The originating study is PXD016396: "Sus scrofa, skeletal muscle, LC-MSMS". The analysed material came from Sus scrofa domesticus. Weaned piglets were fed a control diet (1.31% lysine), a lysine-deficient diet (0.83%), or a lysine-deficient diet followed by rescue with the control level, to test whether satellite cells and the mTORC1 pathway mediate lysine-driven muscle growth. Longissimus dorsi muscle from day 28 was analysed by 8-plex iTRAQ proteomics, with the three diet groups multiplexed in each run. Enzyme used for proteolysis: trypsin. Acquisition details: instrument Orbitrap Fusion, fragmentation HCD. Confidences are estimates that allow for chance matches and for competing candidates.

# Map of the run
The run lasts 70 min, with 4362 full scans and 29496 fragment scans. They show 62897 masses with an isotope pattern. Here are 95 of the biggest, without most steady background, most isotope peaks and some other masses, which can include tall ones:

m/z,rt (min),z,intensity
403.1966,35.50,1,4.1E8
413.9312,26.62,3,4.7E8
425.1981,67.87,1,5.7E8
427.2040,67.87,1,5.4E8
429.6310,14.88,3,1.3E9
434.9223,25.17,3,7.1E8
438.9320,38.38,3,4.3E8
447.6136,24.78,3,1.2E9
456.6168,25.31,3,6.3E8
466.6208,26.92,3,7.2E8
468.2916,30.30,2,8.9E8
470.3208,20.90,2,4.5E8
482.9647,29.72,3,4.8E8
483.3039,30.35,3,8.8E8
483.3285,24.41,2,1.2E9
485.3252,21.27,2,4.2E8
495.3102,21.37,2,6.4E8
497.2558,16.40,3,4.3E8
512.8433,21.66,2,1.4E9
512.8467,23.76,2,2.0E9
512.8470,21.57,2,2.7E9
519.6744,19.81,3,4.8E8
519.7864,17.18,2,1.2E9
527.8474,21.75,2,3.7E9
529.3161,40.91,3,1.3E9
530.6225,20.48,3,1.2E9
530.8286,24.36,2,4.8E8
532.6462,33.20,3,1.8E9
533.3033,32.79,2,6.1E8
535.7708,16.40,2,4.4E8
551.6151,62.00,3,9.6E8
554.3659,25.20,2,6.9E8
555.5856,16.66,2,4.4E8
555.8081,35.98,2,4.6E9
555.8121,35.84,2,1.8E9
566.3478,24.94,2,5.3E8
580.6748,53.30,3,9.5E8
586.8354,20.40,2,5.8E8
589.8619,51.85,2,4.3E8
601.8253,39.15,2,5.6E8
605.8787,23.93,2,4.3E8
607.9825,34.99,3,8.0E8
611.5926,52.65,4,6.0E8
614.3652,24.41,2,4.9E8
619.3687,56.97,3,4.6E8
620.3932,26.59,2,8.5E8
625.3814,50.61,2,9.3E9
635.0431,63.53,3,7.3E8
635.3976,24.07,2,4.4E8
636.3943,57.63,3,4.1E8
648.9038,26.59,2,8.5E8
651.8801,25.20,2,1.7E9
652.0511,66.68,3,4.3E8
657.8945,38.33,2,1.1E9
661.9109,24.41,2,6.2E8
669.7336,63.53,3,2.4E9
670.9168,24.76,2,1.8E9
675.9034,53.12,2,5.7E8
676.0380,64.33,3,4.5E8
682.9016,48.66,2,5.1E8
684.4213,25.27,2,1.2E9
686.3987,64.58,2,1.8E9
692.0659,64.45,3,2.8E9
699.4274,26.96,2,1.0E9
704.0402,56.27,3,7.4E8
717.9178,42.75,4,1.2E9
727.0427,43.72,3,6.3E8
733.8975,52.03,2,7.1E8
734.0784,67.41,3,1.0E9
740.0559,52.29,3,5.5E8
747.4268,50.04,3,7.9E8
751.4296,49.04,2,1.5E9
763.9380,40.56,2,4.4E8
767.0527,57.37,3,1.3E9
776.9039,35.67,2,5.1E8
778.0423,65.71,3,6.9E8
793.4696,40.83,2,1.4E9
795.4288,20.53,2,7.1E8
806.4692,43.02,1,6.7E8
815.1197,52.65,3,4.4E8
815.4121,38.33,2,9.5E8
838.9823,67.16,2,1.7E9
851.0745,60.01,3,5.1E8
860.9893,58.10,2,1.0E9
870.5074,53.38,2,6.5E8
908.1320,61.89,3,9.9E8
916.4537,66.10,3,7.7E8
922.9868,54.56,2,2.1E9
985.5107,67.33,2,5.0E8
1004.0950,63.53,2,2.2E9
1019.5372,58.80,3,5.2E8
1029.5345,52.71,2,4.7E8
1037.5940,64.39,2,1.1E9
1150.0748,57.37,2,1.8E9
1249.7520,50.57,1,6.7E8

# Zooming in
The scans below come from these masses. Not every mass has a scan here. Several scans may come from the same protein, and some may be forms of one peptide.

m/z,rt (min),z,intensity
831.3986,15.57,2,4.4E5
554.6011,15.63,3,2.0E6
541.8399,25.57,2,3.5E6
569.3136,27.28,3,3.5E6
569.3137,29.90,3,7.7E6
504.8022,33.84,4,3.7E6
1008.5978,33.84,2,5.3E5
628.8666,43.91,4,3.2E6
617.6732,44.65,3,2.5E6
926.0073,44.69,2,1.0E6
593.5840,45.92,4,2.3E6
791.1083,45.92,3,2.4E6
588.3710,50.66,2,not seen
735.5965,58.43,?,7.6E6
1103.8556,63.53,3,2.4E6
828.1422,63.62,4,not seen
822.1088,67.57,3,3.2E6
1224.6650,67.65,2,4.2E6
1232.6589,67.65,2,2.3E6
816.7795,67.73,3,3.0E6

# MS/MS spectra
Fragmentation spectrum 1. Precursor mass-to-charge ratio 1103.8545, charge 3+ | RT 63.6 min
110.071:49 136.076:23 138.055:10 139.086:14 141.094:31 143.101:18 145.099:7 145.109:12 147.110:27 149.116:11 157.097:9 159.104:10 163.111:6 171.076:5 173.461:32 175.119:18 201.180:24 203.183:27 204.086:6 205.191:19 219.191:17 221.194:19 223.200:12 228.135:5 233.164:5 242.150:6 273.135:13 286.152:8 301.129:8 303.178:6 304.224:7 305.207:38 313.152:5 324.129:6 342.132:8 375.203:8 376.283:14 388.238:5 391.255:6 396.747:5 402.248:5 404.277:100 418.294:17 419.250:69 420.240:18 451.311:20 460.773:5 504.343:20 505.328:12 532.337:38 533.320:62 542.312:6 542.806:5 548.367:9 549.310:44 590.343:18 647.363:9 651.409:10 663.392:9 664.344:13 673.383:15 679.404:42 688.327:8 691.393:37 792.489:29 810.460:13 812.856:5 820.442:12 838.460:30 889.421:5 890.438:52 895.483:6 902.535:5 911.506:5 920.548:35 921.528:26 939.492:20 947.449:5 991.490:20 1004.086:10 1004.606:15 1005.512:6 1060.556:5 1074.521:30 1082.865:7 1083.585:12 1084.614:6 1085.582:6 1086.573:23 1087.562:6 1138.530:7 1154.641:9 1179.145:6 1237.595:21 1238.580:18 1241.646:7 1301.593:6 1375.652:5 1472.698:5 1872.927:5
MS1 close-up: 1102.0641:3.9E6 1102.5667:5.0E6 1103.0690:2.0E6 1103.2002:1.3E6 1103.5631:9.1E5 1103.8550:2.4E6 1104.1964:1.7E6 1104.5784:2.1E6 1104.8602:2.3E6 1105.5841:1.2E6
Peptide call: [iTRAQ8plex]-NIFLQYASTEVDGEHYM[Oxidation]TPEDFVQR, probability 99%
Peak labels: 110.071: immonium H, 136.076: immonium Y, 175.119: y1, 286.152: y2-NH3, 303.178: y2, 324.129: internal GEH, 342.132: internal PED, 375.203: internal FVQ, 391.255: a1, 402.248: y3, 419.250: b1, 504.343: a2, 532.337: b2, 549.310: y4, 651.409: a3, 664.344: y5, 679.404: b3, 792.489: b4, 812.856: y13++, 890.438: y7, 902.535: b5-H2O, 920.548: b5, 991.490: y8, 1074.521: y9-CH4SO, 1138.530: y9, 1154.641: b7, 1301.593: y10

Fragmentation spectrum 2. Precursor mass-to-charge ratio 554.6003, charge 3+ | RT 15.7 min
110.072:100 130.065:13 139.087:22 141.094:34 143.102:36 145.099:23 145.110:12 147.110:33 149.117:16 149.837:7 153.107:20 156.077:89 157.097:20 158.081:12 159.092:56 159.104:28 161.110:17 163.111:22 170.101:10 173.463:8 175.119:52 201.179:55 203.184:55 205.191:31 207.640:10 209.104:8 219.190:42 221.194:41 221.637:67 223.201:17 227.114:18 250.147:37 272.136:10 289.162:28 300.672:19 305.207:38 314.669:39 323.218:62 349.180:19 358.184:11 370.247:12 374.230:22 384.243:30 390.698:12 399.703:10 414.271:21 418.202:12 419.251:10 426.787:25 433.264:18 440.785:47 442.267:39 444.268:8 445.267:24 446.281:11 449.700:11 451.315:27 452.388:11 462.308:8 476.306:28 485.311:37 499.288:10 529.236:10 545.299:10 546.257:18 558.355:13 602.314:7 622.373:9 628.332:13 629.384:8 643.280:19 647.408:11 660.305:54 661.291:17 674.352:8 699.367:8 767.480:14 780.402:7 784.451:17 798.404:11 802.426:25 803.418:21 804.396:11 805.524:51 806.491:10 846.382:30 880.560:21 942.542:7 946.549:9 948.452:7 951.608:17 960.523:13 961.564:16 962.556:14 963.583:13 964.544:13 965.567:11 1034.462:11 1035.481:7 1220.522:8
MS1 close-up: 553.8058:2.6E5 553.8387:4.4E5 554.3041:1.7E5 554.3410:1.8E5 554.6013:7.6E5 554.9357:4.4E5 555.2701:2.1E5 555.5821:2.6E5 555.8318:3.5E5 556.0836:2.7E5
Peptide call: [iTRAQ8plex]-HGESTWNQENR, probability 99%
Peak labels: 110.072: immonium H, 159.092: immonium W, 175.119: y1, 221.637: b1++, 250.147: b2++, 272.136: y2-NH3, 289.162: y2, 314.669: b3++, 349.180: b4-H2O++, 358.184: b4++, 399.703: b5-H2O++, 414.271: a1, 418.202: y3, 442.267: b1, 499.288: b2, 529.236: y4-NH3, 546.257: y4, 628.332: b3, 643.280: y5-NH3, 660.305: y5, 798.404: b5-H2O, 846.382: y6, 1034.462: y8, 1220.522: y10

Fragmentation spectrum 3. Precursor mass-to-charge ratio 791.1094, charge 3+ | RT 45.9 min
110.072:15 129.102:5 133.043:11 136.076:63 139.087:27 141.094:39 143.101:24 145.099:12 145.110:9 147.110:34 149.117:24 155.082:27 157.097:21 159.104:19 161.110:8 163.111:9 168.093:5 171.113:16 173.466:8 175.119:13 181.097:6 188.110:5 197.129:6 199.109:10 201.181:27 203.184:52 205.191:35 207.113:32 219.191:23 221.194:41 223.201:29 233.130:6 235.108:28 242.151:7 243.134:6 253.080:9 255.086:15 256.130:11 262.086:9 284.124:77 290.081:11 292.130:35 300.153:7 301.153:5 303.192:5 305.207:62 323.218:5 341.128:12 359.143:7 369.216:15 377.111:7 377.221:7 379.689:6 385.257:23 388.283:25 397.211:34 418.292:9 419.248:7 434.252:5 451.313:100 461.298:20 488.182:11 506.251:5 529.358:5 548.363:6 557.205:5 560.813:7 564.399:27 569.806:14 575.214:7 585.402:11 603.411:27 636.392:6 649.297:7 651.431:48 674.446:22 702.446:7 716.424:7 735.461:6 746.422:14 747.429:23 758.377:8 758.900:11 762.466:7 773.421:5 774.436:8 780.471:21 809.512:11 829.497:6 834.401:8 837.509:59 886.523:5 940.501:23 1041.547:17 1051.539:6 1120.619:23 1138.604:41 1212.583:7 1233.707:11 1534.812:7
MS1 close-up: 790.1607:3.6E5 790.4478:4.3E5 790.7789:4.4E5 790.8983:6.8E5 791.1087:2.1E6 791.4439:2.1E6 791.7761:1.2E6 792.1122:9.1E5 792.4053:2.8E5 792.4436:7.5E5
Peptide call: YAGLK[iTRAQ8plex]PGELPTC[Carbamidomethyl]ESLK[iTRAQ8plex], probability 99%
Peak labels: 133.043: immonium C(cam), 136.076: immonium Y, 207.113: a2, 235.108: b2, 284.124: internal PGE, 292.130: b3, 300.153: internal GEL, 377.111: internal C[Carbamidomethyl]ES, 451.313: y1, 488.182: internal PTC[Carbamidomethyl]E, 560.813: b8++, 564.399: y2, 569.806: y7++, 575.214: internal PTC[Carbamidomethyl]ES, 603.411: internal GLK[iTRAQ8plex], 651.431: y3, 674.446: internal AGLK[iTRAQ8plex], 716.424: internal K[iTRAQ8plex]PGE, 758.900: y11-H2O++, 762.466: y4-H2O, 780.471: y4, 809.512: a5, 837.509: b5, 940.501: y5, 1041.547: y6, 1120.619: b8, 1138.604: y7, 1233.707: b9, 1534.812: y11

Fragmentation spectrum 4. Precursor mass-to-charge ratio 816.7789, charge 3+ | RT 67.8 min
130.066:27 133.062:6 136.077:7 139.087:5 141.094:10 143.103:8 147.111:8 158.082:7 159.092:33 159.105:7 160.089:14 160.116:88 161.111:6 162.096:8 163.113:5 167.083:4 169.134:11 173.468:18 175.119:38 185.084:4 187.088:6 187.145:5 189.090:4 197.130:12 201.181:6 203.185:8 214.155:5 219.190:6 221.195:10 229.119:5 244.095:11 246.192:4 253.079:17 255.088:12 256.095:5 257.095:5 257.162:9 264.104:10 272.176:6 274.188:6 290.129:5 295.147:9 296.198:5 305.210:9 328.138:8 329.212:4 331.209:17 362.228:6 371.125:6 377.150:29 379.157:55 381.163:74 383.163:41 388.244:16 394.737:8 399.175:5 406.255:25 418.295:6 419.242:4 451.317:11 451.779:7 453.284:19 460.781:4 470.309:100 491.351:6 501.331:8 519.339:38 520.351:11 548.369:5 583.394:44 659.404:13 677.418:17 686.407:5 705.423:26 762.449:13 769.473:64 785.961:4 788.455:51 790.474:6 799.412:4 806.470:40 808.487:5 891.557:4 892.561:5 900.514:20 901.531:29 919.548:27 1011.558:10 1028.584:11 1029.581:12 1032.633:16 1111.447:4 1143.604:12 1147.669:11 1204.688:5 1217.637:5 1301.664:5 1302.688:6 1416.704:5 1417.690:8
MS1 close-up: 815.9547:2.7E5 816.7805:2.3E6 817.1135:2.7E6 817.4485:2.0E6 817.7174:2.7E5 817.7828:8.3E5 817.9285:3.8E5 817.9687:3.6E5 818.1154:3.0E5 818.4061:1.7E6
Peptide call: [iTRAQ8plex]-TLWTILDGTDQMWLPVVR, probability 99%
Peak labels: 159.092: immonium W, 169.134: internal PV-CO, 175.119: y1, 197.130: internal PV, 229.119: internal LD, 244.095: internal DQ, 257.162: y2-NH3, 274.188: y2, 296.198: internal PVV, 406.255: b1, 453.284: y4-NH3, 470.309: y4, 491.351: a2, 501.331: b2-H2O, 519.339: b2, 583.394: y5, 705.423: b3, 769.473: y6, 788.455: b4-H2O, 806.470: b4, 891.557: a5, 900.514: y7, 919.548: b5, 1011.558: y8-NH3, 1028.584: y8, 1029.581: y8 13C, 1032.633: b6, 1143.604: y9, 1147.669: b7, 1204.688: b8, 1301.664: y11, 1416.704: y12

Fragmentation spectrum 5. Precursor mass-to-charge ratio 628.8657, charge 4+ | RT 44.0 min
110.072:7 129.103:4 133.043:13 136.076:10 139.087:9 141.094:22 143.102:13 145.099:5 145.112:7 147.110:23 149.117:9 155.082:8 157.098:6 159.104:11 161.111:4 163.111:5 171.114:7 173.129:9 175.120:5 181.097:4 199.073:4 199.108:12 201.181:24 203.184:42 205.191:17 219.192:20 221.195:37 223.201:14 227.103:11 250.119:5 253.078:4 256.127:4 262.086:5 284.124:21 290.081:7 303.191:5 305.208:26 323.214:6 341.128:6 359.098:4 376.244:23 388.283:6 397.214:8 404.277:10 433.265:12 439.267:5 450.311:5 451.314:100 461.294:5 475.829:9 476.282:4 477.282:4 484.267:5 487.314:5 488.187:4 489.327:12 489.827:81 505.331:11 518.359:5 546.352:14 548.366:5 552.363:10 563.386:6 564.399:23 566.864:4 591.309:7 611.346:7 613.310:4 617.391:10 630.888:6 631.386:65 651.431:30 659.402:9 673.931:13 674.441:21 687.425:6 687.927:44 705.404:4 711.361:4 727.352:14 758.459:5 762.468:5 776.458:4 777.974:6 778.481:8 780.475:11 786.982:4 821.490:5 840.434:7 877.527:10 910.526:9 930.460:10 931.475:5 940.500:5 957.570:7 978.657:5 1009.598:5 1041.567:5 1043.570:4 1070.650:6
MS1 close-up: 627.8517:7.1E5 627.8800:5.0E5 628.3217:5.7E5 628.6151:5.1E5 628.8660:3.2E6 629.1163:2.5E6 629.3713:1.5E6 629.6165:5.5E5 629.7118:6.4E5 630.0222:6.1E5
Relative to scan 3, this peptide measures about 141.13 Da heavier. The peaks in common include that scan's y1, y2, y3, y4 and y5. Shifted by that mass, divided by the ion's charge: that scan's b2 to 376.244 (b1 here), b3 to 433.265 (b2 here), b5 to 978.657 (b4 here), b8++ to 631.386 (b7++ here).
Peptide call: [iTRAQ8plex]-AGLK[iTRAQ8plex]PGELPTC[Carbamidomethyl]ESLK[iTRAQ8plex], probability 99%
Peak labels: 133.043: immonium C(cam), 284.124: internal PGE, 376.244: b1, 433.265: b2, 451.314: y1, 489.827: b4++, 518.359: a3, 546.352: b3, 564.399: y2, 566.864: b6++, 631.386: b7++, 651.431: y3, 687.927: b8++, 762.468: y4-H2O, 777.974: b10-H2O++, 778.481: b10-H2O++ 13C, 780.475: y4, 786.982: b10++, 940.500: y5, 978.657: b4

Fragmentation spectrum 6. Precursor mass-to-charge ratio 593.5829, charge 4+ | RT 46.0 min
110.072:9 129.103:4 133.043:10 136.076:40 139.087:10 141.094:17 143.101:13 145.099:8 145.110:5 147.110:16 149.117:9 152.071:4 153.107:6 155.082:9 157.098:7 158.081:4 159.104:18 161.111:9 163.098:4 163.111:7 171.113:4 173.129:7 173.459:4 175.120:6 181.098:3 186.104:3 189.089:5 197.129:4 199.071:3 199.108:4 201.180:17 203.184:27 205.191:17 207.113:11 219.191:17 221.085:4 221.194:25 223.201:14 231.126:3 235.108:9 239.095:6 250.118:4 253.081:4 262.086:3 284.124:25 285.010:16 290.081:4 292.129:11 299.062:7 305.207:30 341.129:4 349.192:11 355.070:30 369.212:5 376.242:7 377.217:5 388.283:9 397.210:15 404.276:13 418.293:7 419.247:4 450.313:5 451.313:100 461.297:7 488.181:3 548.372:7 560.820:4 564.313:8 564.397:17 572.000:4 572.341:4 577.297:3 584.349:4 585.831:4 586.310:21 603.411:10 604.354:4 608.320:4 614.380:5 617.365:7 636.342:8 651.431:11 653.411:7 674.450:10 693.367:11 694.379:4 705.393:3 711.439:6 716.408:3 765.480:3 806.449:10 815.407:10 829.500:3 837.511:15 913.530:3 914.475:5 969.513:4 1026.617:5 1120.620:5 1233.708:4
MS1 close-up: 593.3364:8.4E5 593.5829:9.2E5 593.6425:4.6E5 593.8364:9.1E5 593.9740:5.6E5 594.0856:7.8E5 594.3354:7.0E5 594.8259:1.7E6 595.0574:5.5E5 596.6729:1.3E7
The same neutral mass as scan 3, in a different charge state and at about the same time. Recurring here: scan 3's b3, b5, b8, b8++, b9, y1, y2 and y3.
Peptide call: YAGLK[iTRAQ8plex]PGELPTC[Carbamidomethyl]ESLK[iTRAQ8plex], probability 99%
Peak labels: 133.043: immonium C(cam), 136.076: immonium Y, 207.113: a2, 235.108: b2, 284.124: internal PGE, 292.129: b3, 451.313: y1, 488.181: internal PTC[Carbamidomethyl]E, 560.820: b8++, 564.397: y2, 603.411: internal GLK[iTRAQ8plex], 617.365: b9++, 651.431: y3, 674.450: internal AGLK[iTRAQ8plex], 716.408: b11++, 837.511: b5, 1120.620: b8, 1233.708: b9

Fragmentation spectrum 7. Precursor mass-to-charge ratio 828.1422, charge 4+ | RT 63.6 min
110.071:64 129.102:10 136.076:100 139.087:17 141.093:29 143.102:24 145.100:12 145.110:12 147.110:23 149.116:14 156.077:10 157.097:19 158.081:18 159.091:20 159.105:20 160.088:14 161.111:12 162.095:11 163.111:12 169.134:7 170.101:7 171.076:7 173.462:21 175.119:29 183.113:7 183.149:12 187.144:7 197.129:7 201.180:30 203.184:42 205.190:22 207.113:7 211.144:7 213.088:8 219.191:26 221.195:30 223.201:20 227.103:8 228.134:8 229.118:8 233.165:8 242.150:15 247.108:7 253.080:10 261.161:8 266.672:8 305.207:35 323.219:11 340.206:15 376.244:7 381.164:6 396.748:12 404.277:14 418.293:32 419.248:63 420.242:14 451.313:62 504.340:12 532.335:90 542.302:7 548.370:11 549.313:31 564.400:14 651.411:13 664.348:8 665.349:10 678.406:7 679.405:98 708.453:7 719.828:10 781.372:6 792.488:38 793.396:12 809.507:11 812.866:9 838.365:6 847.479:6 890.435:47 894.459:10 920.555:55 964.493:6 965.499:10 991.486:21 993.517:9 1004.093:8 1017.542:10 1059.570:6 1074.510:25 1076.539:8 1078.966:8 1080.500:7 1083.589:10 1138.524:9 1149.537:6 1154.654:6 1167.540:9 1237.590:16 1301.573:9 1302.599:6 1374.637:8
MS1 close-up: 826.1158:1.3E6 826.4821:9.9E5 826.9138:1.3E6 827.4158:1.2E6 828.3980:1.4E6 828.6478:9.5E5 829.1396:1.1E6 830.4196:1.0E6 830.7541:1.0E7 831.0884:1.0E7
The same neutral mass as scan 1, in a different charge state and at about the same time. The peaks in common include scan 1's y1, y4, y5, y7, y8, y9, y10 and y13++.
Peptide call: [iTRAQ8plex]-NIFLQYASTEVDGEHYM[Oxidation]TPEDFVQR, probability 99%
Peak labels: 110.071: immonium H, 136.076: immonium Y, 175.119: y1, 227.103: internal PE, 228.134: internal VQ, 229.118: internal EV, 233.165: internal IF-CO, 242.150: internal LQ, 261.161: internal IF, 419.248: b1, 504.340: a2, 532.335: b2, 549.313: y4, 651.411: a3, 664.348: y5, 679.405: b3, 719.828: y11++, 792.488: b4, 793.396: y6, 812.866: y13++, 890.435: y7, 920.555: b5, 991.486: y8, 1138.524: y9, 1154.654: b7, 1237.590: y10-CH4SO, 1301.573: y10

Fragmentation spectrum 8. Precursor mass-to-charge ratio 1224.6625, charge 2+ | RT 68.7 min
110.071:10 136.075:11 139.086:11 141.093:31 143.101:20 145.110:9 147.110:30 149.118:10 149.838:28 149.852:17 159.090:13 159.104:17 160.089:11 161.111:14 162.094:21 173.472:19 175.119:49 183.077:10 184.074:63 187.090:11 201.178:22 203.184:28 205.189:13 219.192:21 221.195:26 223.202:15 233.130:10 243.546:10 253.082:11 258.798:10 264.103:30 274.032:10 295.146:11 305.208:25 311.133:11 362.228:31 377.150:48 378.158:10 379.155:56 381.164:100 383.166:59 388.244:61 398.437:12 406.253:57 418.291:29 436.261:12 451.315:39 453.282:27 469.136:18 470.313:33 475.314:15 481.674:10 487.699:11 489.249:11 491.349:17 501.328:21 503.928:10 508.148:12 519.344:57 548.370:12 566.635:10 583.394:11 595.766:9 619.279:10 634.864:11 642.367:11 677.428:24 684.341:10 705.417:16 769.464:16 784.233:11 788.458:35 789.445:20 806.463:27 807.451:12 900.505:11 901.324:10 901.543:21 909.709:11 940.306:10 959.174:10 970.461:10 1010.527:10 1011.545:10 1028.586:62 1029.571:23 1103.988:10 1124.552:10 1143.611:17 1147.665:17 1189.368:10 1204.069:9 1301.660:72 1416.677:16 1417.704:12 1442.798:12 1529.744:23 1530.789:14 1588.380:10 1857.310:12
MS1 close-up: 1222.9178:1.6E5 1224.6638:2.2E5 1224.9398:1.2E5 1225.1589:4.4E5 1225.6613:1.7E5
The same neutral mass as scan 4, in a different charge state. The peaks in common include that scan's y4, y5, y6, y7, y8, y9, y11 and y12.
Peptide call: [iTRAQ8plex]-TLWTILDGTDQMWLPVVR, probability 99%
Peak labels: 159.090: immonium W, 175.119: y1, 406.253: b1, 453.282: y4-NH3, 470.313: y4, 491.349: a2, 501.328: b2-H2O, 519.344: b2, 583.394: y5, 677.428: a3, 705.417: b3, 769.464: y6, 788.458: b4-H2O, 806.463: b4, 900.505: y7, 901.543: b5-H2O, 1011.545: y8-NH3, 1028.586: y8, 1143.611: y9, 1147.665: b7, 1301.660: y11, 1416.677: y12, 1530.789: b11-H2O

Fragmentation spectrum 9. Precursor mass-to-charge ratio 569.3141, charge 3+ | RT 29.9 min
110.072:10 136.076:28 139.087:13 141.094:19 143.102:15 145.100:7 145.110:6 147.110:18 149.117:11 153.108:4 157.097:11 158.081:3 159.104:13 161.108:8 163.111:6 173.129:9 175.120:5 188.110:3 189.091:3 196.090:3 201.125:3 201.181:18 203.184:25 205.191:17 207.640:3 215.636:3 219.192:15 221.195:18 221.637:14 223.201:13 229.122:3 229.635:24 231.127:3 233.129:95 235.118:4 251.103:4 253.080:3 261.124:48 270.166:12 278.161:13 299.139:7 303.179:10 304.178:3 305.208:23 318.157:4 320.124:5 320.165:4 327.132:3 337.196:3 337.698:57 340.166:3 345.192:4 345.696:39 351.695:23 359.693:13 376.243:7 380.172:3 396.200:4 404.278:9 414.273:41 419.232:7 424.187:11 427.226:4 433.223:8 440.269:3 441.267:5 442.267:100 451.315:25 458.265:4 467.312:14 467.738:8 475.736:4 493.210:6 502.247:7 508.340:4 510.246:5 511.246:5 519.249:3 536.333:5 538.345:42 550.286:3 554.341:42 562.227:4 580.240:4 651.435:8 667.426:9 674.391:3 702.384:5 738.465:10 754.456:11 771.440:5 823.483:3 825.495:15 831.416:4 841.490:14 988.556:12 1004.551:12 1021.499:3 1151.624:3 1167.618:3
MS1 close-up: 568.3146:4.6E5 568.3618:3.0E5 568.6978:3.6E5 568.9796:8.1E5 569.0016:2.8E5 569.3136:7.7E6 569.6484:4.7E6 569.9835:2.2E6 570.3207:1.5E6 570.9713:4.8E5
Peptide call: no confident match

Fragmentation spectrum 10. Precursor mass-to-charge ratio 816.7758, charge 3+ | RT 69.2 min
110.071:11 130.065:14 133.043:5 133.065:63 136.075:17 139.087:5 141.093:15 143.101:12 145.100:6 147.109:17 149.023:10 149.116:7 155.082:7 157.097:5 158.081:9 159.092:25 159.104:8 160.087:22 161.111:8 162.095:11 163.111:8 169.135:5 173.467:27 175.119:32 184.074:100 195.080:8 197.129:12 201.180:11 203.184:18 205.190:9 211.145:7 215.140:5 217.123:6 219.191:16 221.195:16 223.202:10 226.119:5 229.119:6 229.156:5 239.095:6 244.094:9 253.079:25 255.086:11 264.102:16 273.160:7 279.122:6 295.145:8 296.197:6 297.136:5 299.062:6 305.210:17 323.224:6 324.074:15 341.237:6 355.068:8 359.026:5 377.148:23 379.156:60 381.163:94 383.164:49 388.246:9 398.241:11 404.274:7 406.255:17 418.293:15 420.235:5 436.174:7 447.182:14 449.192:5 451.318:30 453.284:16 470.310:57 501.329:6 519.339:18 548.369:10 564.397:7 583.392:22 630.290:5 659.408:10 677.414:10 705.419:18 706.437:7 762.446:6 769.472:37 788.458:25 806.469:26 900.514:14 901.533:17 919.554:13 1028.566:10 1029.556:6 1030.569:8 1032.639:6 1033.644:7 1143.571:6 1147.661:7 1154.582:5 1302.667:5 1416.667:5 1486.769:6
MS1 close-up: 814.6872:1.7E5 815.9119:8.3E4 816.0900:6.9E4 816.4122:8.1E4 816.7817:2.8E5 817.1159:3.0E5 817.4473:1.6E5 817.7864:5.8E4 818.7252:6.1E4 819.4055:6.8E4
The same neutral mass as scan 8, in a different charge state and at about the same time. The peaks in common include scan 8's b7, y1, y4, y5, y6, y7, y8 and y12.
Peptide call: [iTRAQ8plex]-TLWTILDGTDQMWLPVVR, probability 99%
Peak labels: 159.092: immonium W, 175.119: y1, 296.197: internal PVV, 305.210: tag ion, 406.255: b1, 453.284: y4-NH3, 470.310: y4, 501.329: b2-H2O, 519.339: b2, 583.392: y5, 705.419: b3, 769.472: y6, 788.458: b4-H2O, 806.469: b4, 900.514: y7, 901.533: b5-H2O, 919.554: b5, 1028.566: y8, 1032.639: b6, 1033.644: b6 13C, 1147.661: b7, 1416.667: y12

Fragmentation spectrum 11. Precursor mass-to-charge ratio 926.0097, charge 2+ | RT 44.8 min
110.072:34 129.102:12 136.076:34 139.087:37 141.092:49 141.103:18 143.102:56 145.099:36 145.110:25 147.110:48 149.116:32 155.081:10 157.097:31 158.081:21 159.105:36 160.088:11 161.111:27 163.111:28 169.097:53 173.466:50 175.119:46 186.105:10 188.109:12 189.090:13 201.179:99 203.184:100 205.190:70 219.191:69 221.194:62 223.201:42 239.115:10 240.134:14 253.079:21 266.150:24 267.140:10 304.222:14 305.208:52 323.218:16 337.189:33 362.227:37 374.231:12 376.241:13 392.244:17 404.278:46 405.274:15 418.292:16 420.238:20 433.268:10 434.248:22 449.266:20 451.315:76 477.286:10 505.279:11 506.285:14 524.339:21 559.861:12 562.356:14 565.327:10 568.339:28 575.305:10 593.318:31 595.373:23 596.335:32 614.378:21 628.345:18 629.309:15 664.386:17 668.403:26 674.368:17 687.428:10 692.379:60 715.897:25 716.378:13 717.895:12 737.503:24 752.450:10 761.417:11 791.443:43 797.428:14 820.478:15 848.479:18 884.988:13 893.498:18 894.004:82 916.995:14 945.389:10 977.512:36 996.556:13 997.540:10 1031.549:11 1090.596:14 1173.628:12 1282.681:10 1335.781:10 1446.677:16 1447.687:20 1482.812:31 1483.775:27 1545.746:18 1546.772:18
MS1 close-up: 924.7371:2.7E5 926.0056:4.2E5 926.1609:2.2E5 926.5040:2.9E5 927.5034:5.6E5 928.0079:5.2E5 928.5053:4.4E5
Peptide call: [iTRAQ8plex]-GSGSVVGELM[Oxidation]YK[iTRAQ8plex], probability 99%
Peak labels: 136.076: immonium Y, 305.208: tag ion, 362.227: b1, 449.266: b2, 451.315: y1, 506.285: b3, 575.305: b4-H2O, 593.318: b4, 614.378: y2, 664.386: a5, 674.368: b5-H2O, 692.379: b5, 761.417: y3, 791.443: b6, 820.478: a7, 848.479: b7, 894.004: p-CH4SO++, 916.995: p-H2O++, 977.512: b8, 996.556: y6-CH4SO, 1090.596: b9, 1173.628: b10-CH4SO

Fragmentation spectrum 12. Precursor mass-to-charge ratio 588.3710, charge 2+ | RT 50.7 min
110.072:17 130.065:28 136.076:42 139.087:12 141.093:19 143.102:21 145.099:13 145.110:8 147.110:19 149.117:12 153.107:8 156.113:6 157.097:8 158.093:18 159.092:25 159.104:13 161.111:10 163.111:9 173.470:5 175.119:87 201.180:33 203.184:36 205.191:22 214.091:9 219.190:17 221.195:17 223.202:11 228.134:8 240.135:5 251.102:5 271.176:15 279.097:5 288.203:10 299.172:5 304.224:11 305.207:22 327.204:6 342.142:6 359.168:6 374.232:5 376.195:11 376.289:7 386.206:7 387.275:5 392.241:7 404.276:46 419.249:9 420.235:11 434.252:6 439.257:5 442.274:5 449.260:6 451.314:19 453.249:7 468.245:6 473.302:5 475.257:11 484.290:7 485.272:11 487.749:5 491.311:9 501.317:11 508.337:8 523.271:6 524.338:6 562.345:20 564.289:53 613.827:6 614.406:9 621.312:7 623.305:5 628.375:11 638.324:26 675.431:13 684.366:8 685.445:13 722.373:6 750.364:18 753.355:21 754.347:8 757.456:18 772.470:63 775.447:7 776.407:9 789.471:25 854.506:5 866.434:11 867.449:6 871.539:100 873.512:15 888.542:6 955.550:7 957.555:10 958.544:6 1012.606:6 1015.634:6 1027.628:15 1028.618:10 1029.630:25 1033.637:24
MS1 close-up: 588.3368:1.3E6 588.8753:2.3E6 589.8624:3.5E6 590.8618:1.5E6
Peptide call: [iTRAQ8plex]-VSALNVLR, probability 99%
Peak labels: 158.093: y1-NH3, 175.119: y1, 271.176: y2-NH3, 288.203: y2, 299.172: internal ALN, 327.204: internal LNV, 376.289: a1, 386.206: internal SALN, 387.275: y3, 404.276: b1, 473.302: b2-H2O, 484.290: y4-NH3, 491.311: b2, 501.317: y4, 562.345: b3, 614.406: y5, 675.431: b4, 685.445: y6, 772.470: y7, 789.471: b5, 888.542: b6

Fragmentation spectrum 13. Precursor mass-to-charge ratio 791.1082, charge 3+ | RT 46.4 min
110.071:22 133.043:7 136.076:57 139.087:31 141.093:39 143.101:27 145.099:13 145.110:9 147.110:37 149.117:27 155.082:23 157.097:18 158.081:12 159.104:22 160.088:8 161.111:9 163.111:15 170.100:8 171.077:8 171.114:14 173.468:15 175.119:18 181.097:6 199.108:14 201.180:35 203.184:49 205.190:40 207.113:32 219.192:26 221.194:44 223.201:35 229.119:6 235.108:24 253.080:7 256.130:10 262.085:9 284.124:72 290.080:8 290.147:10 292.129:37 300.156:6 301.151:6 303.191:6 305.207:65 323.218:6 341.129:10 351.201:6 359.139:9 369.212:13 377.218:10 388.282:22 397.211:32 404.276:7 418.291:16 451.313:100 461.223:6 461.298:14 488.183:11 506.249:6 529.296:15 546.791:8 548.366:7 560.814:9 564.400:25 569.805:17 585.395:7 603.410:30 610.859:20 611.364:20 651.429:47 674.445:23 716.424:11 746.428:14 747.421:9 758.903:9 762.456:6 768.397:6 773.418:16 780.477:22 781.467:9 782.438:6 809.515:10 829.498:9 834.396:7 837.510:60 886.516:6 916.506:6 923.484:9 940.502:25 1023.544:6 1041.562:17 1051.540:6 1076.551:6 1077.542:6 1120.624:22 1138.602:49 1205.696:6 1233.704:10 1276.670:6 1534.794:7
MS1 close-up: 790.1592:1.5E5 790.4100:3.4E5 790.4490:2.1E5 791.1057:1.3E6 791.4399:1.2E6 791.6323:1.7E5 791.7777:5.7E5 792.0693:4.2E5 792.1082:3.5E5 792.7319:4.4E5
The same neutral mass as scan 6, at another charge and at about the same time. The peaks in common include that scan's b5, b8, b8++, b9, b11++, y1, y2 and y3.
Peptide call: YAGLK[iTRAQ8plex]PGELPTC[Carbamidomethyl]ESLK[iTRAQ8plex], probability 99%
Peak labels: 133.043: immonium C(cam), 136.076: immonium Y, 207.113: a2, 235.108: b2, 284.124: internal PGE, 292.129: b3, 300.156: internal GEL, 341.129: internal PTC[Carbamidomethyl]-H2O, 359.139: internal PTC[Carbamidomethyl], 451.313: y1, 560.814: b8++, 564.400: y2, 569.805: y7++, 603.410: internal GLK[iTRAQ8plex], 651.429: y3, 674.445: internal AGLK[iTRAQ8plex], 716.424: b11++, 758.903: y11-H2O++, 762.456: y4-H2O, 780.477: y4, 809.515: a5, 837.510: b5, 923.484: y5-NH3, 940.502: y5, 1023.544: y6-H2O, 1041.562: y6, 1120.624: b8, 1138.602: y7, 1233.704: b9, 1534.794: y11

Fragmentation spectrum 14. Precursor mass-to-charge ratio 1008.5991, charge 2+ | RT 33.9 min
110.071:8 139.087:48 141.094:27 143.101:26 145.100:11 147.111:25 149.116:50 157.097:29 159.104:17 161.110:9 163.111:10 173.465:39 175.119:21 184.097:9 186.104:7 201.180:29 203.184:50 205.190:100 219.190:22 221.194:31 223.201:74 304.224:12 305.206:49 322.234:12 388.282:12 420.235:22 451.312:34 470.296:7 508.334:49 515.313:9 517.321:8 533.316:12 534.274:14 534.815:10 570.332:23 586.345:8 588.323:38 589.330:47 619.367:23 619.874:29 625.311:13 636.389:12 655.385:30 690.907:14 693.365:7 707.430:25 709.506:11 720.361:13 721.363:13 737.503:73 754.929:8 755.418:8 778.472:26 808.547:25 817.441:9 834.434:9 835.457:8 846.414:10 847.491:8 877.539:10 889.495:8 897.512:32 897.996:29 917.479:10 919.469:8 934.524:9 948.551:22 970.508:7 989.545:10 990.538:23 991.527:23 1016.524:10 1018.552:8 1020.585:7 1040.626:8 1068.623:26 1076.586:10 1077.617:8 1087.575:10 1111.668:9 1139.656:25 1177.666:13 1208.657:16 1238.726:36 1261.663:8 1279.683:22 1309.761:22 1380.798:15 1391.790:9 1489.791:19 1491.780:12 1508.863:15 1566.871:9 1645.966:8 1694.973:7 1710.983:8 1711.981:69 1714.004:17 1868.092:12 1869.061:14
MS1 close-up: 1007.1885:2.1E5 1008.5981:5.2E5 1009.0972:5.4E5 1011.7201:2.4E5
Peptide call: [iTRAQ8plex]-K[iTRAQ8plex]AMEAVAAQGK[iTRAQ8plex], probability 99%
Peak labels: 451.312: y1, 508.334: y2, 570.332: b5++, 619.367: y3-NH3, 619.874: b6++, 636.389: y3, 655.385: b7++, 690.907: b8++, 707.430: y4, 709.506: a1, 737.503: b1, 754.929: b9++, 778.472: y5, 808.547: b2, 877.539: y6, 948.551: y7, 1040.626: a4, 1068.623: b4, 1077.617: y8, 1111.668: a5, 1139.656: b5, 1208.657: y9, 1238.726: b6, 1261.663: y10-H2O, 1279.683: y10, 1309.761: b7, 1380.798: b8, 1508.863: b9

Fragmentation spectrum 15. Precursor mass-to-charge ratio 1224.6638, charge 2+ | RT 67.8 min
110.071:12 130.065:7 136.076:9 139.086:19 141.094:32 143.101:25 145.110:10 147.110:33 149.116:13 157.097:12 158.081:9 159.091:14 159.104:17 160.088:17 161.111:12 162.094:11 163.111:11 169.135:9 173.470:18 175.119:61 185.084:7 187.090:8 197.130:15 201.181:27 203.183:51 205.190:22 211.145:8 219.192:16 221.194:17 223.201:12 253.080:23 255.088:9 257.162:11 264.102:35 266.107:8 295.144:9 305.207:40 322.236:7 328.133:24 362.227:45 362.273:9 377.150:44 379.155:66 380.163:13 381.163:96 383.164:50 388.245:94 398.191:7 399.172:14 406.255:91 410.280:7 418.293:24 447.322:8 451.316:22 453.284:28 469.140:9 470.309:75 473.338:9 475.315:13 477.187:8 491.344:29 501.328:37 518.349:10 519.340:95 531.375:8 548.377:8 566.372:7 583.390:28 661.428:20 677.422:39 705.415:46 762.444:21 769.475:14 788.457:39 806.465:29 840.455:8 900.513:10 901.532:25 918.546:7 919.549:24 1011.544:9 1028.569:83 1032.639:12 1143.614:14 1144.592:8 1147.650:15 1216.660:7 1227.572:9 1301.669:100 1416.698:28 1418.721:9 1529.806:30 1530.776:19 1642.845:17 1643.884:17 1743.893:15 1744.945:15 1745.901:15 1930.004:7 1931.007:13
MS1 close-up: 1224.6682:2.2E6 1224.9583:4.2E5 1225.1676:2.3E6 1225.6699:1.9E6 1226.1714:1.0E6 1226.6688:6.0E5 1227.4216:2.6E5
The same neutral mass as scan 4, in a different charge state and at about the same time. The peaks in common include scan 4's y4, y5, y6, y7, y8, y9, y11 and y12.
Peptide call: [iTRAQ8plex]-TLWTILDGTDQMWLPVVR, probability 99%
Peak labels: 159.091: immonium W, 169.135: internal PV-CO, 175.119: y1, 197.130: internal PV, 211.145: internal LP, 257.162: y2-NH3, 406.255: b1, 453.284: y4-NH3, 470.309: y4, 491.344: a2, 501.328: b2-H2O, 519.340: b2, 566.372: y5-NH3, 583.390: y5, 677.422: a3, 705.415: b3, 769.475: y6, 788.457: b4-H2O, 806.465: b4, 900.513: y7, 901.532: b5-H2O, 919.549: b5, 1011.544: y8-NH3, 1028.569: y8, 1032.639: b6, 1143.614: y9, 1147.650: b7, 1301.669: y11, 1416.698: y12, 1529.806: y13, 1642.845: y14, 1743.893: y15, 1930.004: y16, 1931.007: y16 13C

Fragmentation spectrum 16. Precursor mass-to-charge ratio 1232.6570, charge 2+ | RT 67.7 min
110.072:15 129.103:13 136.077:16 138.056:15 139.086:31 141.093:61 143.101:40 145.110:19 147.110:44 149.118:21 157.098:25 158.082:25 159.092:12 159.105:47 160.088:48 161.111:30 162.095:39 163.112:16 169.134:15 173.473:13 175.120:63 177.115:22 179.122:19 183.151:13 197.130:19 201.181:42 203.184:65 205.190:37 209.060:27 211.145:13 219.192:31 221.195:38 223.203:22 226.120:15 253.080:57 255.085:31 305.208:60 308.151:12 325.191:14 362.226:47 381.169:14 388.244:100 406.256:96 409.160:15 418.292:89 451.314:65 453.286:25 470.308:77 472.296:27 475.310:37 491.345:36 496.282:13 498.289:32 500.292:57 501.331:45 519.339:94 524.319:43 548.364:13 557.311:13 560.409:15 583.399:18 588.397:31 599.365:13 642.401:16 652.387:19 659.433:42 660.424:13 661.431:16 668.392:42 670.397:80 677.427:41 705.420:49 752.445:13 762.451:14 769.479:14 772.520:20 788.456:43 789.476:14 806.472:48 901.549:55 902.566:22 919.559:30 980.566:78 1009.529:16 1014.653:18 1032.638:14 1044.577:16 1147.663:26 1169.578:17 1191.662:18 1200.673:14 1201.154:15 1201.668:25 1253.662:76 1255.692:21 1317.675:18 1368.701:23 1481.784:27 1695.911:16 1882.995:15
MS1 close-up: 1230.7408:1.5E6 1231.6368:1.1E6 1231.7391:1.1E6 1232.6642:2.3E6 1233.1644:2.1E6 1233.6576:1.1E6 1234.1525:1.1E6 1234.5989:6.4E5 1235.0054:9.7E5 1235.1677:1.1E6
Against scan 4, this peptide measures about 15.98 Da heavier. The peaks in common include that scan's b4, b5, b6, b7, y1, y4, y5 and y6. Shifted by that mass: that scan's y8 to 1044.577, y11 to 1317.675.
Peptide call: [iTRAQ8plex]-TLWTILDGTDQM[Oxidation]WLPVVR, probability 99%
Peak labels: 159.092: immonium W, 175.120: y1, 406.256: b1, 453.286: y4-NH3, 470.308: y4, 491.345: a2, 501.331: b2-H2O, 519.339: b2, 583.399: y5, 677.427: a3, 705.420: b3, 752.445: y6-NH3, 769.479: y6, 788.456: b4-H2O, 806.472: b4, 901.549: b5-H2O, 919.559: b5, 980.566: y8-CH4SO, 1032.638: b6, 1044.577: y8, 1147.663: b7, 1200.673: p-CH4SO++, 1253.662: y11-CH4SO, 1317.675: y11, 1368.701: y12-CH4SO, 1481.784: y13-CH4SO, 1695.911: y15-CH4SO

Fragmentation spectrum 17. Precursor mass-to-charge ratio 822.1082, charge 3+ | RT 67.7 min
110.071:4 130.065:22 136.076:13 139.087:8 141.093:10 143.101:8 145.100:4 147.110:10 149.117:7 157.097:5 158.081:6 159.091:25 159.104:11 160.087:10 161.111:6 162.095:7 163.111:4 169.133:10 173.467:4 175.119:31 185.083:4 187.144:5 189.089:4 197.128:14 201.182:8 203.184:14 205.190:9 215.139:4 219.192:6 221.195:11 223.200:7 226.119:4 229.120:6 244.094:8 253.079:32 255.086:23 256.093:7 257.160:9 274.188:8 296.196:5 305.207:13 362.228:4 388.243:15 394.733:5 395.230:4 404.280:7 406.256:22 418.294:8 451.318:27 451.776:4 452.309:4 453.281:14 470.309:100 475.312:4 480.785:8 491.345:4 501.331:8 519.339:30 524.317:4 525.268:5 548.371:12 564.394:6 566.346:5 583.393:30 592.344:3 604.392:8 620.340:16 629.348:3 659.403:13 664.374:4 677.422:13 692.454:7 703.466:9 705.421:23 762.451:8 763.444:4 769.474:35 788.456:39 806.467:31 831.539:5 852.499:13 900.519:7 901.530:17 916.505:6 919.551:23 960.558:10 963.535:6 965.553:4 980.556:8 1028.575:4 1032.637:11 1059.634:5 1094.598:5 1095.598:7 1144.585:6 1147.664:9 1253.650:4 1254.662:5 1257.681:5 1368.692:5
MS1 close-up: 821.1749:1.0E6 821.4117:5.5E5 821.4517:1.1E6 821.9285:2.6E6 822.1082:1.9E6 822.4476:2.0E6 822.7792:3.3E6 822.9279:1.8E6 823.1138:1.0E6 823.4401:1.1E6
Same neutral mass as scan 16, in a different charge state and at about the same time. Shared peaks include that scan's b4, b5, b6, b7, y1, y4, y5 and y6.
Peptide call: [iTRAQ8plex]-TLWTILDGTDQM[Oxidation]WLPVVR, probability 99%
Peak labels: 159.091: immonium W, 169.133: internal PV-CO, 175.119: y1, 187.144: internal TI-CO, 197.128: internal PV, 215.139: internal TI, 229.120: internal LD, 244.094: internal DQ, 257.160: y2-NH3, 274.188: y2, 296.196: internal PVV, 406.256: b1, 453.281: y4-NH3, 470.309: y4, 491.345: a2, 501.331: b2-H2O, 519.339: b2, 583.393: y5, 677.422: a3, 705.421: b3, 769.474: y6, 788.456: b4-H2O, 806.467: b4, 901.530: b5-H2O, 916.505: y7, 919.551: b5, 1032.637: b6, 1095.598: y9-CH4SO, 1147.664: b7, 1368.692: y12-CH4SO

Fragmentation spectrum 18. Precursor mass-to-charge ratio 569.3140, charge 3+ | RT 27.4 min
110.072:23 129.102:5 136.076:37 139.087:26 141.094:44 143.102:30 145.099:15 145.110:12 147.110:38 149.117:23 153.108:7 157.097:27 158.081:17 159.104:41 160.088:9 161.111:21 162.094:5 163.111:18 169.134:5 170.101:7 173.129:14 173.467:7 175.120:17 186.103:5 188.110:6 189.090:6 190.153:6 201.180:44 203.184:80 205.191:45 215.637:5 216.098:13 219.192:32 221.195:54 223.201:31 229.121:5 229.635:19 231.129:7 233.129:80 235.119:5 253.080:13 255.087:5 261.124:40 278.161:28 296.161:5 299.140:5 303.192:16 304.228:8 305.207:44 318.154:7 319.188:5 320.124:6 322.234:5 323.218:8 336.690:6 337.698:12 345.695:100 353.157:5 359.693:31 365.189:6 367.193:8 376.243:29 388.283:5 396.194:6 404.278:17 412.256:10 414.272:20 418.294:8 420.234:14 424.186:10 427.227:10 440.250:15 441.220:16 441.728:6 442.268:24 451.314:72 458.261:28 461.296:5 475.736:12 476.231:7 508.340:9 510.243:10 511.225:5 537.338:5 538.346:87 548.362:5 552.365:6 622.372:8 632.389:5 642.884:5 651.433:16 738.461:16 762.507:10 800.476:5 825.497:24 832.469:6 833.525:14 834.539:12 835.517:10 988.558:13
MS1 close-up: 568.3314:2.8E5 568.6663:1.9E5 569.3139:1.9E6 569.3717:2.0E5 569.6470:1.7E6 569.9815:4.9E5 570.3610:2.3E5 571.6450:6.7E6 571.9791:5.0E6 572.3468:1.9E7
Peptide call: [iTRAQ8plex]-H[Oxidation]PYYSSISK[iTRAQ8plex], probability 45% or [iTRAQ8plex]-HP[Oxidation]YYSSISK[iTRAQ8plex], probability 30%
The doubt is over which residue is modified.
Peak labels under the best match: 110.072: immonium H, 136.076: immonium Y, 229.635: b1++, 278.161: b2++, 359.693: b3++, 424.186: internal PYY, 441.220: b4++, 451.314: y1, 458.261: b1, 475.736: b5-H2O++, 538.346: y2, 651.433: y3, 738.461: y4, 825.497: y5, 988.558: y6

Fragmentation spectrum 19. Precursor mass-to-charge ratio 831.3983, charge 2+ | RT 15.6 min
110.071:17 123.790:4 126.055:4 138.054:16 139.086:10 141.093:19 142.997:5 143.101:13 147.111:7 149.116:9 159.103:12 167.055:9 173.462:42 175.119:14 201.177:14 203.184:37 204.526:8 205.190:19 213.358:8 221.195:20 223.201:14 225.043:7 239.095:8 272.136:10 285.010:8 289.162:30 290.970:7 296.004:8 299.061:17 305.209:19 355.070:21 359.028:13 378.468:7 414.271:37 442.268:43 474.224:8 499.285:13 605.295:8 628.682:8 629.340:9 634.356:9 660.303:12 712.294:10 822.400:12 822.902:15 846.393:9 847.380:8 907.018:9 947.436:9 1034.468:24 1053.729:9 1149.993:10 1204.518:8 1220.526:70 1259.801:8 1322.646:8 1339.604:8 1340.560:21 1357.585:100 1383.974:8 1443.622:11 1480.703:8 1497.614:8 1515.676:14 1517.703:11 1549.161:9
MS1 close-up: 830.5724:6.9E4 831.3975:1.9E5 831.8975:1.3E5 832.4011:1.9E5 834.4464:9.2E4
The same neutral mass as scan 2, at another charge and at about the same time. Shared peaks include scan 2's b1, b2, y1, y2, y5, y6, y8 and y10.
Peptide call: [iTRAQ8plex]-HGESTWNQENR, probability 99%
Peak labels: 110.071: immonium H, 175.119: y1, 272.136: y2-NH3, 289.162: y2, 414.271: a1, 442.268: b1, 474.224: y7++, 499.285: b2, 660.303: y5, 822.400: p-H2O++, 822.902: p-NH3++, 846.393: y6, 947.436: y7, 1034.468: y8, 1220.526: y10

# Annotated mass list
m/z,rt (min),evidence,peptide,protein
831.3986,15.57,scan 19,[iTRAQ8plex]-HGESTWNQENR,PGAM2
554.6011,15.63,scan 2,[iTRAQ8plex]-HGESTWNQENR,PGAM2
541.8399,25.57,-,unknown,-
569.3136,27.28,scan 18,[iTRAQ8plex]-H[Oxidation]PYYSSISK[iTRAQ8plex] (only a guess),"PGAM2, if the peptide is right"
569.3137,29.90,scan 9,unknown,-
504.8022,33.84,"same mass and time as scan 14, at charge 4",[iTRAQ8plex]-K[iTRAQ8plex]AMEAVAAQGK[iTRAQ8plex],PGAM2
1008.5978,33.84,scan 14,[iTRAQ8plex]-K[iTRAQ8plex]AMEAVAAQGK[iTRAQ8plex],PGAM2
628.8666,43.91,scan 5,[iTRAQ8plex]-AGLK[iTRAQ8plex]PGELPTC[Carbamidomethyl]ESLK[iTRAQ8plex],PGAM2
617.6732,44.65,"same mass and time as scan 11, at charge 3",[iTRAQ8plex]-GSGSVVGELM[Oxidation]YK[iTRAQ8plex],SLC25A12
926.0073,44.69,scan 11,[iTRAQ8plex]-GSGSVVGELM[Oxidation]YK[iTRAQ8plex],SLC25A12
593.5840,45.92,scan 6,YAGLK[iTRAQ8plex]PGELPTC[Carbamidomethyl]ESLK[iTRAQ8plex],PGAM2
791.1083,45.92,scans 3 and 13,YAGLK[iTRAQ8plex]PGELPTC[Carbamidomethyl]ESLK[iTRAQ8plex],PGAM2
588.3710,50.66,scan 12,[iTRAQ8plex]-VSALNVLR,SLC25A12
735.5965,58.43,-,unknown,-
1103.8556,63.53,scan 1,[iTRAQ8plex]-NIFLQYASTEVDGEHYM[Oxidation]TPEDFVQR,SLC25A12
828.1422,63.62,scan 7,[iTRAQ8plex]-NIFLQYASTEVDGEHYM[Oxidation]TPEDFVQR,SLC25A12
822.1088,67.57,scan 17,[iTRAQ8plex]-TLWTILDGTDQM[Oxidation]WLPVVR,PGAM2
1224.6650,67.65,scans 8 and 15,[iTRAQ8plex]-TLWTILDGTDQMWLPVVR,PGAM2
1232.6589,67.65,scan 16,[iTRAQ8plex]-TLWTILDGTDQM[Oxidation]WLPVVR,PGAM2
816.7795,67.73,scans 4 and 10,[iTRAQ8plex]-TLWTILDGTDQMWLPVVR,PGAM2

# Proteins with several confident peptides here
- Scans 1, 7, 11 and 12: 3 peptides of Solute carrier family 25 member 12 (SLC25A12, A0A8D1PGY1). These scans cover residues 60-84, 401-412 and 508-515 of its 719 residues.
- Scans 2, 3, 4, 5, 6, 8, 10, 13, 14, 15, 16, 17 and 19: 5 peptides of Phosphoglycerate mutase (PGAM2, B5KJG2). These scans cover residues 11-21, 66-83, 142-157 and 241-251 of its 253 residues. Scan 18 may belong here too.